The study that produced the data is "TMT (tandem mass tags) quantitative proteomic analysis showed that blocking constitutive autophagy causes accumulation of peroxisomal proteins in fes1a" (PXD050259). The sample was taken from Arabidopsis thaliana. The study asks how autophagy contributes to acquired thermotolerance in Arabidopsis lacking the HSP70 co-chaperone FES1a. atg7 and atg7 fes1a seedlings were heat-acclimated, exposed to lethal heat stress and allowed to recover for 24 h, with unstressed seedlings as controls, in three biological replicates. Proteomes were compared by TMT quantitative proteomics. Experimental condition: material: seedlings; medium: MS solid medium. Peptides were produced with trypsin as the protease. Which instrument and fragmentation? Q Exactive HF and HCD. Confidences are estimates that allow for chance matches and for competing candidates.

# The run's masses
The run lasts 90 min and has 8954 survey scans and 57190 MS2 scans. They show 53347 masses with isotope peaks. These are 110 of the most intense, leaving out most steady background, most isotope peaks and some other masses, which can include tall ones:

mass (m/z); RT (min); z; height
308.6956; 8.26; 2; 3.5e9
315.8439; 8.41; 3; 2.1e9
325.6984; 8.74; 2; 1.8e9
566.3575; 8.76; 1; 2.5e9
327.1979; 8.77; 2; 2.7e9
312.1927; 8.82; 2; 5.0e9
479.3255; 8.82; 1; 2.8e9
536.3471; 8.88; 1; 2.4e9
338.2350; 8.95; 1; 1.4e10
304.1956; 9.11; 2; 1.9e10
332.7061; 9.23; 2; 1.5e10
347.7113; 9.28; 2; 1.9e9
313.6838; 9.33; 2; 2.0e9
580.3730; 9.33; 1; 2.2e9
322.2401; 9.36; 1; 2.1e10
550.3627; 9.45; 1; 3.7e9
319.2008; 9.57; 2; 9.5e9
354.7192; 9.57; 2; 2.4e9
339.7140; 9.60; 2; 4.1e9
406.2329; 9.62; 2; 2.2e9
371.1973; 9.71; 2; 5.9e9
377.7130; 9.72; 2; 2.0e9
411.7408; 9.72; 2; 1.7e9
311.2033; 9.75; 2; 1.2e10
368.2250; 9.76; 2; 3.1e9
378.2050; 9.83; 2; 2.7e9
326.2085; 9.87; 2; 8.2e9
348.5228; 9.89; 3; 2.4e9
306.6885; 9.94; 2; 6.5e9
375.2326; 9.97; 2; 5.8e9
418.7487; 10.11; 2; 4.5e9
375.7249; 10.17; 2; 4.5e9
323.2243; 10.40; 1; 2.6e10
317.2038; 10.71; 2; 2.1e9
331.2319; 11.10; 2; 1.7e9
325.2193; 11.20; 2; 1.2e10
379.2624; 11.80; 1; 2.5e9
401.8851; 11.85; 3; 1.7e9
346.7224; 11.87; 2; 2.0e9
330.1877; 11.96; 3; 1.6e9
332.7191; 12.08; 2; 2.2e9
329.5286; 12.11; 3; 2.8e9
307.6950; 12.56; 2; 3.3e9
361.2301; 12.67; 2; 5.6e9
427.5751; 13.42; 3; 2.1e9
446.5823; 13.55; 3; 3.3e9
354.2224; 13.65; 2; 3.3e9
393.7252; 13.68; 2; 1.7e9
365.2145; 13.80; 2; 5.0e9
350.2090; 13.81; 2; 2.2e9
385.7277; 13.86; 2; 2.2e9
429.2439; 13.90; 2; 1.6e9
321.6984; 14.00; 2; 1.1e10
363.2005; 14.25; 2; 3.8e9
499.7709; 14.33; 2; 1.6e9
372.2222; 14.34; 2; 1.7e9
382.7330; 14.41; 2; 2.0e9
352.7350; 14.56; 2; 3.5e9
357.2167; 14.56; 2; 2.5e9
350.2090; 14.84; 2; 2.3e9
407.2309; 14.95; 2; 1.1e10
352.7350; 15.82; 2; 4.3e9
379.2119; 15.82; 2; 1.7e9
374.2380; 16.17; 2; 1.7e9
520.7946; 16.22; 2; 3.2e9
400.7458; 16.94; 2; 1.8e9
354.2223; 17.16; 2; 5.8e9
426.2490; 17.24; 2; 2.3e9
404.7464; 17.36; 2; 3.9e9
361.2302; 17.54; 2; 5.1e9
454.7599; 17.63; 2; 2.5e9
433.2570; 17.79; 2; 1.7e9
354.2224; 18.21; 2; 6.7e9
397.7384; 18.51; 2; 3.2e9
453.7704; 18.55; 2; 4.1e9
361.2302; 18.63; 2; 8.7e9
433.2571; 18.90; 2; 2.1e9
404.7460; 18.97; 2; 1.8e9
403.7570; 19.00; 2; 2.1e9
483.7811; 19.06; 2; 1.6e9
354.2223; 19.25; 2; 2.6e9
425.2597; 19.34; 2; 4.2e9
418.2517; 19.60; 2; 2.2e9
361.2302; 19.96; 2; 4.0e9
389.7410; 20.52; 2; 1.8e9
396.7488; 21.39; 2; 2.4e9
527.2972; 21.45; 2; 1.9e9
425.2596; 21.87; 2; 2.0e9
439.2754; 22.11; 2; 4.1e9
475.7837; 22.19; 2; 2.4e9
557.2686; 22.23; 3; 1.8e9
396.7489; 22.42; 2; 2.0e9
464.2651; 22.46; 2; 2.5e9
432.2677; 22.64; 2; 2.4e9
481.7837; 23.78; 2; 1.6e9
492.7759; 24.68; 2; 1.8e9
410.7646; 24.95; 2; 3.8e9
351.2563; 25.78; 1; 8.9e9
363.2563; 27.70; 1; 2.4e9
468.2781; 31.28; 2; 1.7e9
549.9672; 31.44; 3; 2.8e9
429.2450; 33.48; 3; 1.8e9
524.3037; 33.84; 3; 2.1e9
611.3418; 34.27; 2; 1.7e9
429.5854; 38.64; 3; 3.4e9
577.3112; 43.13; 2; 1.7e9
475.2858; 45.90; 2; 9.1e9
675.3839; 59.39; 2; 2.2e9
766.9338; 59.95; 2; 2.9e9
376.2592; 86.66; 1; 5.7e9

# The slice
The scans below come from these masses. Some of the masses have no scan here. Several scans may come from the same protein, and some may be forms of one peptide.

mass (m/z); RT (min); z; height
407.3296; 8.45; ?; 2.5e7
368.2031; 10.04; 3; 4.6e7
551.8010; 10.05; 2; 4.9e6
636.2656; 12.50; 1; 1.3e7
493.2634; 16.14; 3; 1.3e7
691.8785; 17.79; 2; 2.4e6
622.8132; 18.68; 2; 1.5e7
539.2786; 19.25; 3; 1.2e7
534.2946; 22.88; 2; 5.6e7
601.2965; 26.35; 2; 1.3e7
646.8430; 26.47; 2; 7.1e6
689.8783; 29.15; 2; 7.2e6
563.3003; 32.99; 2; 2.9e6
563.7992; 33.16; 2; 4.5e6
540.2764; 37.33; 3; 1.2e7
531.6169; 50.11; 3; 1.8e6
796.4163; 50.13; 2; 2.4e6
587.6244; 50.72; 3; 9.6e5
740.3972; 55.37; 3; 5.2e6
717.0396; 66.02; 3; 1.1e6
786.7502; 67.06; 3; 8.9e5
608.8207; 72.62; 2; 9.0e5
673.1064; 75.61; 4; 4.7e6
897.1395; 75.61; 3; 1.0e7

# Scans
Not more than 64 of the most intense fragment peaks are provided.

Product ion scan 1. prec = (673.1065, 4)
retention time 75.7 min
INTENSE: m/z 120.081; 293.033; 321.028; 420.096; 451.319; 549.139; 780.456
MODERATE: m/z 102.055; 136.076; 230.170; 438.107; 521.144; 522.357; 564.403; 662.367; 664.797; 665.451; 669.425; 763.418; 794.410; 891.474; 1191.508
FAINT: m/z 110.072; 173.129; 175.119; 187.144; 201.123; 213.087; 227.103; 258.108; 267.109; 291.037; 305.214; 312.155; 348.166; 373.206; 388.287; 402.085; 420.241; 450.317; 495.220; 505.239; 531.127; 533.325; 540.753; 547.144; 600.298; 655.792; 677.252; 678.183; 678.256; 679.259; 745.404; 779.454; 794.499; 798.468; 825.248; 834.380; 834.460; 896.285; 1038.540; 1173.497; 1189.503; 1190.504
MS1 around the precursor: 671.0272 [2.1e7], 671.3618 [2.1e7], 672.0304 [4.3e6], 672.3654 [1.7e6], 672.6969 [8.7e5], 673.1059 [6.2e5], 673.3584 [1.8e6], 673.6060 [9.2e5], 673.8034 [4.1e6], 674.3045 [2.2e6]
Fragment annotation: 451.319 -> y1 +K[+304.2071], 564.403 -> y2 +L, 665.451 -> y3 +T, 794.499 -> y4 +E, 420.241 -> b1 +[+304.2071]-D, 533.325 -> b2 +I, 662.367 -> b3 +E, 763.418 -> b4 +T, 834.460 -> b5 +A, 891.474 -> b6 +G, 1038.540 -> b7 +F, 745.404 -> b4-18, 102.055 -> imm E, 120.081 -> imm F, 305.214 -> cleaved tag
Best hit: [+304.2071]-DIETAGFQEGDEVSLETLK[+304.2071]
Estimated probability: 0.99

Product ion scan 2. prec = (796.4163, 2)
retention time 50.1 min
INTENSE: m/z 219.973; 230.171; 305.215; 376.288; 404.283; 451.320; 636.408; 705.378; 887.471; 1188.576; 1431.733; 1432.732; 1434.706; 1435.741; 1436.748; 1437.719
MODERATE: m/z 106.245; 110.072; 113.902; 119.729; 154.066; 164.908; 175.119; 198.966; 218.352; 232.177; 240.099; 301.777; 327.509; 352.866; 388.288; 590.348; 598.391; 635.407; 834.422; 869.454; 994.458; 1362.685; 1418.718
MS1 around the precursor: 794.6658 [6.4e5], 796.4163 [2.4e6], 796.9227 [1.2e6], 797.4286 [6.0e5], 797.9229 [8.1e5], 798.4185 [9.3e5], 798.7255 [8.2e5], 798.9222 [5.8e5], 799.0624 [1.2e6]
Fragment annotation: 451.320 -> y1 +K[+304.2071], 598.391 -> y2 +F, 887.471 -> y4 +EC[+57.0215], 1188.576 -> y7 +GED, 404.283 -> b1 +[+304.2071]-V, 590.348 -> b3 +GE, 705.378 -> b4 +D, 834.422 -> b5 +E, 994.458 -> b6 +C[+57.0215], 869.454 -> y4-18, 376.288 -> a1, 305.215 -> cleaved tag
Best hit: [+304.2071]-VGEDEC[+57.0215]FK[+304.2071]
Estimated probability: 0.99

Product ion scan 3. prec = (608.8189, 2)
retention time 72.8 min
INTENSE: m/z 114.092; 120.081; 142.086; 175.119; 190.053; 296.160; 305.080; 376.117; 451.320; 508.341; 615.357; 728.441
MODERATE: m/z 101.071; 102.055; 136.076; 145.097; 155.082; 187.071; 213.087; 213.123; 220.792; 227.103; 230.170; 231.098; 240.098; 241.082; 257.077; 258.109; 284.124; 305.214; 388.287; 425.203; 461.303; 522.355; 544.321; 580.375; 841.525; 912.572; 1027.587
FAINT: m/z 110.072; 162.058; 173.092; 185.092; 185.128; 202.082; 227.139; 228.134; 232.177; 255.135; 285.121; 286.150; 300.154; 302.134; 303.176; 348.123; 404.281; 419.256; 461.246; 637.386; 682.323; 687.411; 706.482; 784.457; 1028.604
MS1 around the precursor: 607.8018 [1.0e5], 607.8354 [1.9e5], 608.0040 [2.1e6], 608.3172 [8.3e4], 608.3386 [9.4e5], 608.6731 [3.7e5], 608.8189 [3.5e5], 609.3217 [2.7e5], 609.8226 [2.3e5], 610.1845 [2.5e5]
Fragment annotation: 175.119 -> y1 +R, 303.176 -> y2 +Q, 544.321 -> y4 +QL, 615.357 -> y5 +A, 728.441 -> y6 +I, 841.525 -> y7 +L, 1027.587 -> y9 +DA, 190.053 -> b1 +[+42.0106]-M[+15.9949], 305.080 -> b2 +D, 376.117 -> b3 +A, 286.150 -> y2-17, 241.082 -> b2-64, 425.203 -> b4-64, 162.058 -> a1, 348.123 -> a3, 300.154 -> DAL internal, 101.071 -> imm Q
Best hit: [+42.0106]-M[+15.9949]DALIAQLQR
Estimated probability: 0.50
Competing matches: [+42.0106]-M[+15.9949]DALIAQIQR 0.50
Mass alone cannot separate the I and L versions.

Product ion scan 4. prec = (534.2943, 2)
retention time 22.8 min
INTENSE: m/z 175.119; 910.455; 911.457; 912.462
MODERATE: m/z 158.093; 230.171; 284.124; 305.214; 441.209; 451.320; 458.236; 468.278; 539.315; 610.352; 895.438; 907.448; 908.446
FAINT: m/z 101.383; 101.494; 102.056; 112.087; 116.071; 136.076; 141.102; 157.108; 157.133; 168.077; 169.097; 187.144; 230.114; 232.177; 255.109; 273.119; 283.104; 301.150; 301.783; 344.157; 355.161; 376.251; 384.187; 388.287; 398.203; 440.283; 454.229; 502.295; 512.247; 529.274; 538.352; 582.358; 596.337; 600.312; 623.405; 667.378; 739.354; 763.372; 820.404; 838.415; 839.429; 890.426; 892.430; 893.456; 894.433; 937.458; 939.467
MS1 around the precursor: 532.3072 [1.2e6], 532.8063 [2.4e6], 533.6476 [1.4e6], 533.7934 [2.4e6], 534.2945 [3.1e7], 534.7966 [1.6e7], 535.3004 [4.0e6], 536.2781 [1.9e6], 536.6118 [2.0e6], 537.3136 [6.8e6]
Fragment annotation: 175.119 -> y1 +R, 458.236 -> y4 +PAD, 529.274 -> y5 +A, 600.312 -> y6 +A, 468.278 -> b1 +[+304.2071]-Y, 539.315 -> b2 +A, 610.352 -> b3 +A, 157.108 -> y1-18, 158.093 -> y1-17, 273.119 -> y2-17, 344.157 -> y3-17, 441.209 -> y4-17, 512.247 -> y5-17, 440.283 -> a1, 582.358 -> a3, 284.124 -> PAD internal, 355.161 -> APAD internal, 112.087 -> imm R-17, 136.076 -> imm Y, 305.214 -> cleaved tag
Best hit: [+304.2071]-YAAPADR
Estimated probability: 0.85

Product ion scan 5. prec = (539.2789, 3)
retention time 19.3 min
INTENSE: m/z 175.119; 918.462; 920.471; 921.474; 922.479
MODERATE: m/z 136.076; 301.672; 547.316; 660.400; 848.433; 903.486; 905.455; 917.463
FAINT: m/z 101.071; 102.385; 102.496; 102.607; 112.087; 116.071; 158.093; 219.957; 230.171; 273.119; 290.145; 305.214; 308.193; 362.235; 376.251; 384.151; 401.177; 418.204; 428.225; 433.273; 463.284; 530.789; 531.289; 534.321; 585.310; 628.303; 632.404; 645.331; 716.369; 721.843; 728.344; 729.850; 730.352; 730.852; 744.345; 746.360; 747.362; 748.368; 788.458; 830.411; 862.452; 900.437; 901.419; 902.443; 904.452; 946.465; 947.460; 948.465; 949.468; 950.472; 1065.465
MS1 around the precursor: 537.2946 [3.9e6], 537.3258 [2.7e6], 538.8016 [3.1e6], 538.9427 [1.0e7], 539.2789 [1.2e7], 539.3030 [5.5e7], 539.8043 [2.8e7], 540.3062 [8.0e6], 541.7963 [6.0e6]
Fragment annotation: 175.119 -> y1 +R, 290.145 -> y2 +D, 301.672 -> y5^2 +GRV, 376.251 -> b1 +[+304.2071]-A, 463.284 -> b2 +S, 534.321 -> b3 +A, 158.093 -> y1-17, 273.119 -> y2-17, 585.310 -> y5-17, 901.419 -> y9-17, 428.225 -> DGRV internal, 112.087 -> imm R-17, 136.076 -> imm Y, 305.214 -> cleaved tag
Best hit: [+304.2071]-ASAYGGSDGRVDR at M+1
Estimated probability: 0.99

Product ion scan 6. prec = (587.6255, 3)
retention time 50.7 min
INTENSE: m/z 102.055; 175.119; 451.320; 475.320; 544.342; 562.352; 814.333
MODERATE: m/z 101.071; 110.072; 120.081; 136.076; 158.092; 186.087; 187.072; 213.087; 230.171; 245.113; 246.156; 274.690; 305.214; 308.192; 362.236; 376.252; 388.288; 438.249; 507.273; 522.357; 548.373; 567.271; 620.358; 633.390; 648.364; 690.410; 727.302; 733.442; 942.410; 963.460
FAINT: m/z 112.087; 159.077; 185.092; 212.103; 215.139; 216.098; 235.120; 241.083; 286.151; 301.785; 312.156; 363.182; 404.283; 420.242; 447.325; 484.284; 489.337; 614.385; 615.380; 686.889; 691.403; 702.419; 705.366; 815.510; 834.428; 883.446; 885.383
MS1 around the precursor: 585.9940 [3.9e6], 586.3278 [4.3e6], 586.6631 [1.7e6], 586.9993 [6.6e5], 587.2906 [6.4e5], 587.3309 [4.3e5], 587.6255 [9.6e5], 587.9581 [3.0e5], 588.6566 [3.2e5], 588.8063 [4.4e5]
Fragment annotation: 175.119 -> y1 +R, 363.182 -> y3 +GM, 567.271 -> y5 +GF, 727.302 -> y6 +C[+57.0215], 814.333 -> y7 +S, 362.236 -> b1 +[+304.2071]-G, 475.320 -> b2 +I, 562.352 -> b3 +S, 633.390 -> b4 +A, 690.410 -> b5 +G, 158.092 -> y1-17, 544.342 -> b3-18, 615.380 -> b4-18, 447.325 -> a2, 216.098 -> SAG internal, 101.071 -> imm Q, 112.087 -> imm R-17, 120.081 -> imm F, 305.214 -> cleaved tag
Best hit: [+304.2071]-GISAGQGASC[+57.0215]GFGMR at M+1
Estimated probability: 0.99

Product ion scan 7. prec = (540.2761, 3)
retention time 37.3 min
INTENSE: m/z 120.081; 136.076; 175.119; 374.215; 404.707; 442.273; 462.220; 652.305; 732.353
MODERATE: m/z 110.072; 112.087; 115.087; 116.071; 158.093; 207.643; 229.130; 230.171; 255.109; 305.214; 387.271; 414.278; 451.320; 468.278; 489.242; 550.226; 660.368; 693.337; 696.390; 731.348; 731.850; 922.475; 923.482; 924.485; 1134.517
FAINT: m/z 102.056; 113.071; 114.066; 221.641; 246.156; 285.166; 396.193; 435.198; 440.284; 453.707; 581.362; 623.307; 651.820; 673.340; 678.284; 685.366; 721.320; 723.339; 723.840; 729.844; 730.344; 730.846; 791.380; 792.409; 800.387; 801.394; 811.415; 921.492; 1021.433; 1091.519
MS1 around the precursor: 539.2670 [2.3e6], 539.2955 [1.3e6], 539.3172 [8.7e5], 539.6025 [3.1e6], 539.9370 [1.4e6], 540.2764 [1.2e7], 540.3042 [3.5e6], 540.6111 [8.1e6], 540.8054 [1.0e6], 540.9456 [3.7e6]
Fragment annotation: 175.119 -> y1 +R, 246.156 -> y2 +A, 374.215 -> y4 +GA, 489.242 -> y5 +D, 652.305 -> y6 +Y, 404.707 -> y7^2 +R, 462.220 -> y8^2 +D, 468.278 -> b1 +[+304.2071]-Y, 581.362 -> b2 +I, 696.390 -> b3 +D, 811.415 -> b4 +D, 623.307 -> b7^2 +RYD, 651.820 -> b8^2 +G, 158.093 -> y1-17, 229.130 -> y2-17, 791.380 -> y7-17, 396.193 -> y7-17^2, 453.707 -> y8-17^2, 1021.433 -> y9-17, 1134.517 -> y10-17, 440.284 -> a1, 435.198 -> DRY internal, 550.226 -> DDRY internal, 112.087 -> imm R-17, 136.076 -> imm Y, 305.214 -> cleaved tag
Best hit: [+304.2071]-YIDDRYDGAAR
Estimated probability: 0.99

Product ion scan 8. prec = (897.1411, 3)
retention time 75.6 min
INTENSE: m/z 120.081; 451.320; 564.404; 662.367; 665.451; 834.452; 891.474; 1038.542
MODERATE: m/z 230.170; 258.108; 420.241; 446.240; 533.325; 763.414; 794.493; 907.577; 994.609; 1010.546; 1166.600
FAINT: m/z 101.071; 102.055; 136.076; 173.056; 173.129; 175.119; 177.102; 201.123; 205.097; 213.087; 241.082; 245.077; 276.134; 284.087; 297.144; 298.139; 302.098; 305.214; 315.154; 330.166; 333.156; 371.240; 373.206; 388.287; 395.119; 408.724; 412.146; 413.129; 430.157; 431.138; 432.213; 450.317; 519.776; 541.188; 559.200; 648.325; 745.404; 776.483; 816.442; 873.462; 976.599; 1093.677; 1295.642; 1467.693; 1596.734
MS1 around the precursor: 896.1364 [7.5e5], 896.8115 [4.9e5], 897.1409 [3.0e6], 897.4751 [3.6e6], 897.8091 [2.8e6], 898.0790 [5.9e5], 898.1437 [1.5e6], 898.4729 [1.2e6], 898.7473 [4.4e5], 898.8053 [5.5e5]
Same neutral mass as scan 1, at another charge and at about the same time. Recurring here: that scan's b4, b5, b6, b7, y1, y2, y3 and y4.
Fragment annotation: 451.320 -> y1 +K[+304.2071], 564.404 -> y2 +L, 665.451 -> y3 +T, 794.493 -> y4 +E, 907.577 -> y5 +L, 994.609 -> y6 +S, 1093.677 -> y7 +V, 420.241 -> b1 +[+304.2071]-D, 533.325 -> b2 +I, 662.367 -> b3 +E, 763.414 -> b4 +T, 834.452 -> b5 +A, 891.474 -> b6 +G, 1038.542 -> b7 +F, 1166.600 -> b8 +Q, 1295.642 -> b9 +E, 1467.693 -> b11 +GD, 1596.734 -> b12 +E, 776.483 -> y4-18, 976.599 -> y6-18, 745.404 -> b4-18, 816.442 -> b5-18, 873.462 -> b6-18, 1010.546 -> a7, 173.056 -> GD internal, 173.129 -> SL-28 internal, 177.102 -> GF-28 internal, 201.123 -> SL internal, 205.097 -> GF internal, 245.077 -> DE internal, 258.108 -> QE internal, 276.134 -> FQ internal, 284.087 -> EGD-18 internal, 302.098 -> EGD internal, 330.166 -> SLE internal, 333.156 -> GFQ internal, 430.157 -> QEGD internal, 431.138 -> EGDE internal, 101.071 -> imm Q, 102.055 -> imm E, 120.081 -> imm F, 305.214 -> cleaved tag
Best hit: [+304.2071]-DIETAGFQEGDEVSLETLK[+304.2071]
Estimated probability: 0.99

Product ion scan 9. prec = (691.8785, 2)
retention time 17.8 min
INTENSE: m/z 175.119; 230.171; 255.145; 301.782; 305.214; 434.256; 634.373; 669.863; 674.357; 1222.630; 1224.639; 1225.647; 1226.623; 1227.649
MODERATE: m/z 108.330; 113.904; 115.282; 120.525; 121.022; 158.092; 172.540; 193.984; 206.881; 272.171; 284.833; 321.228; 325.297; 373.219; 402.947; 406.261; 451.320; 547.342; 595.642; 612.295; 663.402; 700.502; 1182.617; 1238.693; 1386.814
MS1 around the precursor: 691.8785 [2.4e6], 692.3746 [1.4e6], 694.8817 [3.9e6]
Fragment annotation: nothing assigned
Best hit: unknown

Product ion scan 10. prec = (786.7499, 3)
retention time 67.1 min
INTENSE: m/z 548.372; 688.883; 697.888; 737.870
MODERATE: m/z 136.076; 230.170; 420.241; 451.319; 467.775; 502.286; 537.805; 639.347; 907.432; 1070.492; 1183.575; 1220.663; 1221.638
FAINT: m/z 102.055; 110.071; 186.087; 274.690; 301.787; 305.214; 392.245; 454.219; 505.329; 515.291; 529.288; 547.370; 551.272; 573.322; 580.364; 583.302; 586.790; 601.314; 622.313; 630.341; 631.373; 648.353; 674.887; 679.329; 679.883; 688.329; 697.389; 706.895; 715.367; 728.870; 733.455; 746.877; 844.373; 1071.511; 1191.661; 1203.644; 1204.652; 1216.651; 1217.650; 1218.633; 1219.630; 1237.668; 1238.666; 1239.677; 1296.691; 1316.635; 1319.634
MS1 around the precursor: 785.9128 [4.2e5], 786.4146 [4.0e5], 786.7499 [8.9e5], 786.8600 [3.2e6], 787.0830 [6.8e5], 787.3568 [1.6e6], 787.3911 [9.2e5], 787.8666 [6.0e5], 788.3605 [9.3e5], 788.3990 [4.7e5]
Fragment annotation: 451.319 -> y1 +K[+304.2071], 548.372 -> y2 +P, 274.690 -> y2^2, 733.455 -> y4 +GQ, 907.432 -> b5, 1070.492 -> b6 +Y, 1183.575 -> b7 +L, 102.055 -> imm E, 136.076 -> imm Y, 305.214 -> cleaved tag
Best hit: [+304.2071]-QTDEEYLIEEAGQPK[+304.2071]
Estimated probability: 0.90

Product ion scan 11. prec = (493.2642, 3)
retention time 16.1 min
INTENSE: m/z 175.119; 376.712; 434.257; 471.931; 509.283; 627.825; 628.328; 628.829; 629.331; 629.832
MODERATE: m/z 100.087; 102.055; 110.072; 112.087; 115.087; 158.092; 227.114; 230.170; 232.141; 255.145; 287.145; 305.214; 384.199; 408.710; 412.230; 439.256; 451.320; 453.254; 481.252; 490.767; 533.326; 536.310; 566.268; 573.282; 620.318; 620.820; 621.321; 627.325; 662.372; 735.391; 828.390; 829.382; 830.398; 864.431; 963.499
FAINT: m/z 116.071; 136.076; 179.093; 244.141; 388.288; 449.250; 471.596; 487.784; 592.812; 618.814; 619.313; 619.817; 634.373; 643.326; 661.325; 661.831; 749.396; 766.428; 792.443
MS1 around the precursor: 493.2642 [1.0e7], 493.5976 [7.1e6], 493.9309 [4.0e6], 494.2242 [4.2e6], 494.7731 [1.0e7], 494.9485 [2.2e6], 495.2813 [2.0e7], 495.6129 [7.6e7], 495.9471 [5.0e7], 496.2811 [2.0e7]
Fragment annotation: 175.119 -> y1 +R, 232.141 -> y2 +G, 573.282 -> y5 +PPM[+15.9949], 287.145 -> y5^2, 408.710 -> y7^2 +SR, 434.257 -> b1 +[+304.2071]-E, 533.326 -> b2 +V, 662.372 -> b3 +E, 749.396 -> b4 +S, 453.254 -> b5^2 +R, 158.092 -> y1-17, 412.230 -> y4-64, 509.283 -> y5-64, 255.145 -> y5-64^2, 376.712 -> y7-64^2, 643.326 -> b9-18^2, 634.373 -> a3, 471.931 -> precursor-64^3, 102.055 -> imm E, 112.087 -> imm R-17, 305.214 -> cleaved tag
Best hit: [+304.2071]-EVESRPPM[+15.9949]GR
Estimated probability: 0.99

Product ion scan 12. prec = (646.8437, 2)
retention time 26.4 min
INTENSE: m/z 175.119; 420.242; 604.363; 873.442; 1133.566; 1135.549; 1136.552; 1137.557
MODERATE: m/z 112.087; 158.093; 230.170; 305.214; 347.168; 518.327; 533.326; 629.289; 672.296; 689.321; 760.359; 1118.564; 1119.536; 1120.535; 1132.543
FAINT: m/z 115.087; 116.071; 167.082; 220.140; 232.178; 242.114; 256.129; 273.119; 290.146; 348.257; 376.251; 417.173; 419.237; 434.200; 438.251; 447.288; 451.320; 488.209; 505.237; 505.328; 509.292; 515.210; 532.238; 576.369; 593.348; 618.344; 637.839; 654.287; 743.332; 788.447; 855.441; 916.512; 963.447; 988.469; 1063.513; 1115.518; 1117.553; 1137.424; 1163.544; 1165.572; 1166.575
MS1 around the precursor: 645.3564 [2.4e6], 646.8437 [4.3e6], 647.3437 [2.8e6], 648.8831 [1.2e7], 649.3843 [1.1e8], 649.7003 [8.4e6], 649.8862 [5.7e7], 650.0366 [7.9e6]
Fragment annotation: 175.119 -> y1 +R, 290.146 -> y2 +D, 434.200 -> y4 +GS, 505.237 -> y5 +A, 689.321 -> y7 +PS, 760.359 -> y8 +A, 873.442 -> y9 +I, 420.242 -> b1 +[+304.2071]-D, 533.326 -> b2 +I, 604.363 -> b3 +A, 788.447 -> b5 +PS, 916.512 -> b7 +AG, 1118.564 -> b9 +SD, 158.093 -> y1-17, 273.119 -> y2-17, 417.173 -> y4-17, 488.209 -> y5-17, 672.296 -> y7-17, 743.332 -> y8-17, 505.328 -> a2, 576.369 -> a3, 637.839 -> precursor-18^2, 256.129 -> APS internal, 515.210 -> PSAGSD internal, 112.087 -> imm R-17, 305.214 -> cleaved tag
Best hit: [+304.2071]-DIAPSAGSDR
Estimated probability: 0.99

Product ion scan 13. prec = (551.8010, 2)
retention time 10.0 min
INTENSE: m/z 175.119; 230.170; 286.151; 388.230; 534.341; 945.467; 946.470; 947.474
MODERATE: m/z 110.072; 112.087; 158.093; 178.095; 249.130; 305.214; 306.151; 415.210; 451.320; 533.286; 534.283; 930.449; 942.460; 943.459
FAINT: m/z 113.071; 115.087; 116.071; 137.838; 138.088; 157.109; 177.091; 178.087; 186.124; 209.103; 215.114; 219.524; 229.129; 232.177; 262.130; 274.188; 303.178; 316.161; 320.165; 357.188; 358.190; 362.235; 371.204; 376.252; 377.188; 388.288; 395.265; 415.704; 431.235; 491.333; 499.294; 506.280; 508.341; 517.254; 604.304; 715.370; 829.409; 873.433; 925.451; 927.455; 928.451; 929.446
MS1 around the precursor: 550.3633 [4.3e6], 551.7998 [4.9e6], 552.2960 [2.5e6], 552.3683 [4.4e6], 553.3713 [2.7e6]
Fragment annotation: 175.119 -> y1 +R, 274.188 -> y2 +V, 388.230 -> y3 +N, 604.304 -> y5 +TD, 362.235 -> b1 +[+304.2071]-G, 499.294 -> b2 +H, 715.370 -> b4 +TD, 358.190 -> b4^2, 829.409 -> b5 +N, 415.210 -> b5^2, 157.109 -> y1-18, 158.093 -> y1-17, 371.204 -> y3-17, 110.072 -> imm H, 112.087 -> imm R-17, 305.214 -> cleaved tag
Best hit: [+304.2071]-GHTDNVR
Estimated probability: 0.95

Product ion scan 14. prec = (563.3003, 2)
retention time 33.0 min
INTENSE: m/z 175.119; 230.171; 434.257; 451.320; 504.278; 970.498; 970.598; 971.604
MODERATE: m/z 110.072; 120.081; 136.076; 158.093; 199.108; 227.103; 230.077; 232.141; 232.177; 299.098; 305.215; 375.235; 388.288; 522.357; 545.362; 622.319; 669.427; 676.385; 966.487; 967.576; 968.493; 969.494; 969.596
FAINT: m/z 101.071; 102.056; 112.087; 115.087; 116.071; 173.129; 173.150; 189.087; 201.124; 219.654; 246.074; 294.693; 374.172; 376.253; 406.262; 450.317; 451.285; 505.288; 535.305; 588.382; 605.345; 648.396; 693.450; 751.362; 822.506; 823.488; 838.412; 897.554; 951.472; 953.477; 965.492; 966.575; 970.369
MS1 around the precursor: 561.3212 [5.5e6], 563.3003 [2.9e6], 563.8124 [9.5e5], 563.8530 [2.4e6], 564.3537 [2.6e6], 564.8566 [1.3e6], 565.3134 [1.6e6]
Fragment annotation: 175.119 -> y1 +R, 375.235 -> y3 +SI, 504.278 -> y4 +E, 376.253 -> b1 +[+304.2071]-A, 622.319 -> b3 +MD, 751.362 -> b4 +E, 951.472 -> b6 +SI, 158.093 -> y1-17, 102.056 -> imm E, 112.087 -> imm R-17, 305.215 -> cleaved tag
Best hit: [+304.2071]-AMDESIR
Estimated probability: 0.90

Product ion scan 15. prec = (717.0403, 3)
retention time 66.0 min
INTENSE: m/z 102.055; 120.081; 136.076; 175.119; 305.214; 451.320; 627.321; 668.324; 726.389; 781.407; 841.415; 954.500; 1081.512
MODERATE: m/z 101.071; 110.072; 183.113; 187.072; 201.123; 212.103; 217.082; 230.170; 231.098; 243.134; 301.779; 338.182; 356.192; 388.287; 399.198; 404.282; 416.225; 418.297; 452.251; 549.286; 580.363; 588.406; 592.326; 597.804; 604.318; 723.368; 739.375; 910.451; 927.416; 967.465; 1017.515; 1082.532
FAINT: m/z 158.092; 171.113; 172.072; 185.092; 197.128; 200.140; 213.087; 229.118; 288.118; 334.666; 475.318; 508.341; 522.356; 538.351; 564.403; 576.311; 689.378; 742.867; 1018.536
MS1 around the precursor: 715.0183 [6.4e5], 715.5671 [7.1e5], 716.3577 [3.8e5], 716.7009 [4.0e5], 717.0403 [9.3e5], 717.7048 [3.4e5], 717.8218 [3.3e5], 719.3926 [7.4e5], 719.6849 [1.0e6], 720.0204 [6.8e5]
Fragment annotation: 175.119 -> y1 +R, 416.225 -> y4 +PSG, 627.321 -> y6 +PN, 726.389 -> y7 +V, 841.415 -> y8 +D, 954.500 -> y9 +I, 452.251 -> b1 +[+304.2071]-M[+15.9949], 668.324 -> b3 +TD, 781.407 -> b4 +L, 910.451 -> b5 +E, 967.465 -> b6 +G, 1081.512 -> b7 +N, 158.092 -> y1-17, 399.198 -> y4-17, 1017.515 -> b7-64, 172.072 -> GN internal, 185.092 -> PS internal, 187.072 -> EG internal, 197.128 -> VP internal, 201.123 -> DL-28 internal, 212.103 -> PN internal, 217.082 -> TD internal, 229.118 -> DL internal, 243.134 -> LE internal, 102.055 -> imm E, 305.214 -> cleaved tag
Best hit: [+304.2071]-M[+15.9949]TDLEGNIIDVPNPSGR at M+1
Estimated probability: 0.99

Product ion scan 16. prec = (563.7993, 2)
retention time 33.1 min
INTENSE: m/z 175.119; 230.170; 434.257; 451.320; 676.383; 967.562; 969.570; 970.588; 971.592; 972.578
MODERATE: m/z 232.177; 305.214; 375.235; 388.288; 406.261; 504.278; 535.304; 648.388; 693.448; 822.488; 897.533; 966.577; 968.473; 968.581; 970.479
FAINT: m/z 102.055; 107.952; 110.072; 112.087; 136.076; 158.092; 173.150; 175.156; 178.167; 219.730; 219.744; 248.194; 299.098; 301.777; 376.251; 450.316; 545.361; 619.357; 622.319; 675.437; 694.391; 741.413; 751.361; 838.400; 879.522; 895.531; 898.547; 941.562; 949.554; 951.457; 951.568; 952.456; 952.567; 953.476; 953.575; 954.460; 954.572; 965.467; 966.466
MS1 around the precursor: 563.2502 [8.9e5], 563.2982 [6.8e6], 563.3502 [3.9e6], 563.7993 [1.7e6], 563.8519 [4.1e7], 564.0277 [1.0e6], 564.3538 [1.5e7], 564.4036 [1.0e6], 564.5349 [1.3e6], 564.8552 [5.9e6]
Fragment annotation: 175.119 -> y1 +R, 375.235 -> y3 +SI, 504.278 -> y4 +E, 376.251 -> b1 +[+304.2071]-A, 622.319 -> b3 +MD, 751.361 -> b4 +E, 838.400 -> b5 +S, 158.092 -> y1-17, 102.055 -> imm E, 112.087 -> imm R-17, 305.214 -> cleaved tag
Best hit: [+304.2071]-AMDESIR at M+1
Estimated probability: 0.60

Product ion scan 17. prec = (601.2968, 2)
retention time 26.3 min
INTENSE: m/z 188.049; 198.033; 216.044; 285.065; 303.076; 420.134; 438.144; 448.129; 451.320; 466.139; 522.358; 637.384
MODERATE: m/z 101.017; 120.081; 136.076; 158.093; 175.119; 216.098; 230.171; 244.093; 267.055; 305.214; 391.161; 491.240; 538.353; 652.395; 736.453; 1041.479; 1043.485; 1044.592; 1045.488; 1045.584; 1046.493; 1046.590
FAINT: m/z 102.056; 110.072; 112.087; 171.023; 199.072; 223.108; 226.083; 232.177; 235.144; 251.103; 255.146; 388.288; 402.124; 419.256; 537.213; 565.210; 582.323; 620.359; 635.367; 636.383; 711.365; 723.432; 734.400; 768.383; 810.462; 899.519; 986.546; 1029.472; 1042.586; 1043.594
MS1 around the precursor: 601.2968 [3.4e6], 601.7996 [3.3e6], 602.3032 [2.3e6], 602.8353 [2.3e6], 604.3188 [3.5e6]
Fragment annotation: 175.119 -> y1 +R, 491.240 -> y4 +GC[+57.0215]V, 419.256 -> b1 +[+304.2071]-N, 582.323 -> b2 +Y, 711.365 -> b3 +E, 768.383 -> b4 +G, 158.093 -> y1-17, 102.056 -> imm E, 112.087 -> imm R-17, 136.076 -> imm Y, 305.214 -> cleaved tag
Best hit: [+304.2071]-NYEGC[+57.0215]VR
Estimated probability: 0.70

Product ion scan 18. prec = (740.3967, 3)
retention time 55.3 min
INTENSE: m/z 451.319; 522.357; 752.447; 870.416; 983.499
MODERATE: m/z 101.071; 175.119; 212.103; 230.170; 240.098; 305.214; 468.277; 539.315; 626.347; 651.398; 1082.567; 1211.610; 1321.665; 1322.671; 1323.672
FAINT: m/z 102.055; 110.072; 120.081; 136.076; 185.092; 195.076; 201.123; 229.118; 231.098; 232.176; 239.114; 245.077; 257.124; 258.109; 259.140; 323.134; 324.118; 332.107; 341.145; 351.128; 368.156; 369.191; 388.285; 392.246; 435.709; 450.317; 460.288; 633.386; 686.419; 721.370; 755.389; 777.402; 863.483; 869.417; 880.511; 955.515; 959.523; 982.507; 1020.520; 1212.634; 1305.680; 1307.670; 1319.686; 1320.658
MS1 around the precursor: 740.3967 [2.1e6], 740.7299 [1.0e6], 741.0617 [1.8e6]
Fragment annotation: 451.319 -> y1 +K[+304.2071], 522.357 -> y2 +A, 651.398 -> y3 +E, 752.447 -> y4 +T, 880.511 -> y5 +Q, 468.277 -> b1 +[+304.2071]-Y, 539.315 -> b2 +A, 626.347 -> b3 +S, 755.389 -> b4 +E, 870.416 -> b5 +D, 983.499 -> b6 +L, 1082.567 -> b7 +V, 1211.610 -> b8 +E, 633.386 -> y3-18, 863.483 -> y5-17, 1321.665 -> b9-18, 201.123 -> DL-28 internal, 229.118 -> DL internal, 231.098 -> TE internal, 240.098 -> EQ-18 internal, 245.077 -> ED internal, 257.124 -> QQ internal, 258.109 -> EQ internal, 332.107 -> SED internal, 101.071 -> imm Q, 102.055 -> imm E, 136.076 -> imm Y, 305.214 -> cleaved tag
Best hit: [+304.2071]-YASEDLVEQQTEAK[+304.2071]
Estimated probability: 0.99

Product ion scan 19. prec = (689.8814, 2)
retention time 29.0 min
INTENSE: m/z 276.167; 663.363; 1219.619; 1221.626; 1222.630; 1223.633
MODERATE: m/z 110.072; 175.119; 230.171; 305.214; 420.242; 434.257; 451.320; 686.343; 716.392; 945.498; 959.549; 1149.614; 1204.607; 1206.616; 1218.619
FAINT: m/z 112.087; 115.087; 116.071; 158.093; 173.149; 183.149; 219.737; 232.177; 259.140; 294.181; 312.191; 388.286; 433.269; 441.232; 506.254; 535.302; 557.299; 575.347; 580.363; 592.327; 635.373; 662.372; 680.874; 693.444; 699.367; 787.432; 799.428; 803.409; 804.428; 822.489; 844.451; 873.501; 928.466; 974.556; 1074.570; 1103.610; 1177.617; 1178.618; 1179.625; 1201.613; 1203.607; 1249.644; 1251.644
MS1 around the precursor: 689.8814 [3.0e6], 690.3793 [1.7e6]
Fragment annotation: 175.119 -> y1 +R, 276.167 -> y2 +T, 506.254 -> y4 +TE, 716.392 -> y6 +PI, 787.432 -> y7 +A, 844.451 -> y8 +G, 945.498 -> y9 +T, 434.257 -> b1 +[+304.2071]-E, 535.302 -> b2 +T, 592.327 -> b3 +G, 663.363 -> b4 +A, 873.501 -> b6 +PI, 974.556 -> b7 +T, 158.093 -> y1-17, 259.140 -> y2-17, 699.367 -> y6-17, 928.466 -> y9-17, 635.373 -> a4, 680.874 -> precursor-18^2, 294.181 -> PIT-18 internal, 312.191 -> PIT internal, 441.232 -> PITE internal, 112.087 -> imm R-17, 305.214 -> cleaved tag
Best hit: [+304.2071]-ETGAPITETR
Estimated probability: 0.99

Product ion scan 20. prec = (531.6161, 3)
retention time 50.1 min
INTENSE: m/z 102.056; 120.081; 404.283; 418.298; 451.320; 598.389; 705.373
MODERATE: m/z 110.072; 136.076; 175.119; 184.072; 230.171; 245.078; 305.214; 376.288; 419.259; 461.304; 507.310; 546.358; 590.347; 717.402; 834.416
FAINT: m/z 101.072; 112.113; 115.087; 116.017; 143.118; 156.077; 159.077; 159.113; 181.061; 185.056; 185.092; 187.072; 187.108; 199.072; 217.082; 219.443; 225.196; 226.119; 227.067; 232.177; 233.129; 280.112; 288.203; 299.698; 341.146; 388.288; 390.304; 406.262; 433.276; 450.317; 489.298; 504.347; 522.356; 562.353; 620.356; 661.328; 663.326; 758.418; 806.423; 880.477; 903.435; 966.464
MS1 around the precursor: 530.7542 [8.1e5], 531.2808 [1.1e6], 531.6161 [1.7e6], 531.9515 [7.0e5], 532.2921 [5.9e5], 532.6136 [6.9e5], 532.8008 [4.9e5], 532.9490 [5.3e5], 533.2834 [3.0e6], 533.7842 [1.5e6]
Fragment annotation: 451.320 -> y1 +K[+304.2071], 598.389 -> y2 +F, 299.698 -> y2^2, 758.418 -> y3 +C[+57.0215], 404.283 -> b1 +[+304.2071]-V, 461.304 -> b2 +G, 590.347 -> b3 +E, 705.373 -> b4 +D, 834.416 -> b5 +E, 376.288 -> a1, 562.353 -> a3, 806.423 -> a5, 159.077 -> GE-28 internal, 187.072 -> GE internal, 217.082 -> ED-28 internal, 227.067 -> ED-18 internal, 245.078 -> ED internal, 102.056 -> imm E, 120.081 -> imm F, 305.214 -> cleaved tag
Best hit: [+304.2071]-VGEDEC[+57.0215]FK[+304.2071] at M+1
Estimated probability: 0.99

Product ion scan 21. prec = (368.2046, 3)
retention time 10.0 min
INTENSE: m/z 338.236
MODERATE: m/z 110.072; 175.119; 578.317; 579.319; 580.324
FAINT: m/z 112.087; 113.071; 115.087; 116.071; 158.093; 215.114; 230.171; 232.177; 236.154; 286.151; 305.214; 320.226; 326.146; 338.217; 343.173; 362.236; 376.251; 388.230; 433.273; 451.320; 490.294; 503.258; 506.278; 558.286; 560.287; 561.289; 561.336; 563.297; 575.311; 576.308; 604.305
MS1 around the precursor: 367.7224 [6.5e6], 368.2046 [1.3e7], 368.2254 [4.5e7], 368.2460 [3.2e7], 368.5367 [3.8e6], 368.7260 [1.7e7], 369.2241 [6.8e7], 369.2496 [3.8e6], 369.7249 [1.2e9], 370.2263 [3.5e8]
The same neutral mass as scan 13, at another charge and at about the same time. Recurring here: that scan's b1, y1, y3 and y5.
Fragment annotation: 175.119 -> y1 +R, 388.230 -> y3 +NV, 503.258 -> y4 +D, 604.305 -> y5 +T, 362.236 -> b1 +[+304.2071]-G, 158.093 -> y1-17, 110.072 -> imm H, 112.087 -> imm R-17, 305.214 -> cleaved tag
Best hit: [+304.2071]-GHTDNVR
Estimated probability: 0.90

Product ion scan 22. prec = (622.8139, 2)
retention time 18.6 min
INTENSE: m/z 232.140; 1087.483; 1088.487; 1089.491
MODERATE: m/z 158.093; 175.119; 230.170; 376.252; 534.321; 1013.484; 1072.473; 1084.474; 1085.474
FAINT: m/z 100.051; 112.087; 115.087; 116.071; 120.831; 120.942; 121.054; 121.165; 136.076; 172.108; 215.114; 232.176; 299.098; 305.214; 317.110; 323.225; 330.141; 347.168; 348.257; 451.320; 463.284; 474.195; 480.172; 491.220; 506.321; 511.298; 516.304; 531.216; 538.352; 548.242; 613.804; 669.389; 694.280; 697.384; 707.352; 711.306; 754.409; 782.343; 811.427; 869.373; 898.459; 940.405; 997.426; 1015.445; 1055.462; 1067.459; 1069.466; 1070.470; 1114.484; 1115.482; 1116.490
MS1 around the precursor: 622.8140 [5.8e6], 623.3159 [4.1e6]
Fragment annotation: 175.119 -> y1 +R, 232.140 -> y2 +G, 347.168 -> y3 +D, 491.220 -> y5 +GS, 548.242 -> y6 +G, 711.306 -> y7 +Y, 782.343 -> y8 +A, 869.373 -> y9 +S, 376.252 -> b1 +[+304.2071]-A, 463.284 -> b2 +S, 534.321 -> b3 +A, 697.384 -> b4 +Y, 754.409 -> b5 +G, 811.427 -> b6 +G, 898.459 -> b7 +S, 1013.484 -> b8 +D, 158.093 -> y1-17, 215.114 -> y2-17, 330.141 -> y3-17, 474.195 -> y5-17, 531.216 -> y6-17, 694.280 -> y7-17, 348.257 -> a1, 506.321 -> a3, 669.389 -> a4, 613.804 -> precursor-18^2, 317.110 -> GGSD internal, 112.087 -> imm R-17, 136.076 -> imm Y, 305.214 -> cleaved tag
Best hit: [+304.2071]-ASAYGGSDGR
Estimated probability: 0.99

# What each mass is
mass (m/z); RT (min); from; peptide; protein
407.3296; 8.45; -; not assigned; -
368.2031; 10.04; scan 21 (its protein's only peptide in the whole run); [+304.2071]-GHTDNVR; hypothetical protein (A0A384LLQ1) (rests on one peptide)
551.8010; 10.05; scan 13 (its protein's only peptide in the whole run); [+304.2071]-GHTDNVR; hypothetical protein (A0A384LLQ1) (rests on one peptide)
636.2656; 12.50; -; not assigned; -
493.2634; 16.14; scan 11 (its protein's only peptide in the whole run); [+304.2071]-EVESRPPM[+15.9949]GR; SDR (rests on one peptide)
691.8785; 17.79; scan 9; not assigned; -
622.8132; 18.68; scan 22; [+304.2071]-ASAYGGSDGR; RZ1C
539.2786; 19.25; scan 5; [+304.2071]-ASAYGGSDGRVDR at M+1; RZ1C
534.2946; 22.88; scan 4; [+304.2071]-YAAPADR; RZ1C
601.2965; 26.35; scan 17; [+304.2071]-NYEGC[+57.0215]VR (uncertain); AHP2 (or a close relative), if the peptide is right
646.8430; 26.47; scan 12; [+304.2071]-DIAPSAGSDR; RZ1C
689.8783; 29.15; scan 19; [+304.2071]-ETGAPITETR; NADP-ME2
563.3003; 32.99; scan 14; [+304.2071]-AMDESIR; RZ1C
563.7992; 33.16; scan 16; [+304.2071]-AMDESIR at M+1 (uncertain); RZ1C, if the peptide is right
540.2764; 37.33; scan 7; [+304.2071]-YIDDRYDGAAR; RZ1C
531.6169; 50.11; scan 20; [+304.2071]-VGEDEC[+57.0215]FK[+304.2071] at M+1; RZ1C
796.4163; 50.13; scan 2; [+304.2071]-VGEDEC[+57.0215]FK[+304.2071]; RZ1C
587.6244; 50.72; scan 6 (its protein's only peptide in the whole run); [+304.2071]-GISAGQGASC[+57.0215]GFGMR at M+1; RPL15 (rests on one peptide)
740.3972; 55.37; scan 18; [+304.2071]-YASEDLVEQQTEAK[+304.2071]; hypothetical protein (A0A384KQ28)
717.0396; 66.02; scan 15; [+304.2071]-M[+15.9949]TDLEGNIIDVPNPSGR at M+1; hypothetical protein (A0A384KQ28)
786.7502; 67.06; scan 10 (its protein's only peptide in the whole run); [+304.2071]-QTDEEYLIEEAGQPK[+304.2071]; At1g43900 (rests on one peptide)
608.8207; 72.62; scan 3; [+42.0106]-M[+15.9949]DALIAQLQR (I or L uncertain); AHP2
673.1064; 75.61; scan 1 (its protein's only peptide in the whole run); [+304.2071]-DIETAGFQEGDEVSLETLK[+304.2071]; RPL15 (rests on one peptide)
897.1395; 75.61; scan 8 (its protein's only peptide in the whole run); [+304.2071]-DIETAGFQEGDEVSLETLK[+304.2071]; RPL15 (rests on one peptide)

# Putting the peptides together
- Scans 1, 6 and 8: 2 peptides of Large ribosomal subunit protein uL15c (RPL15, P25873). These scans cover residues 102-116 and 165-183 of its 277 residues.
- Scans 2, 4, 5, 7, 12, 14, 20 and 22: 7 peptides of Glycine-rich RNA-binding protein RZ1C (RZ1C, Q8RWN5). These scans cover residues 60-66, 123-130, 159-171, 184-194, 218-224 and 252-261 of its 310 residues. Scan 16 may belong here too.
- Scans 15 and 18: 2 peptides of hypothetical protein (At3g18790, A0A384KQ28). These scans cover residues 107-123 and 280-293 of its 300 residues.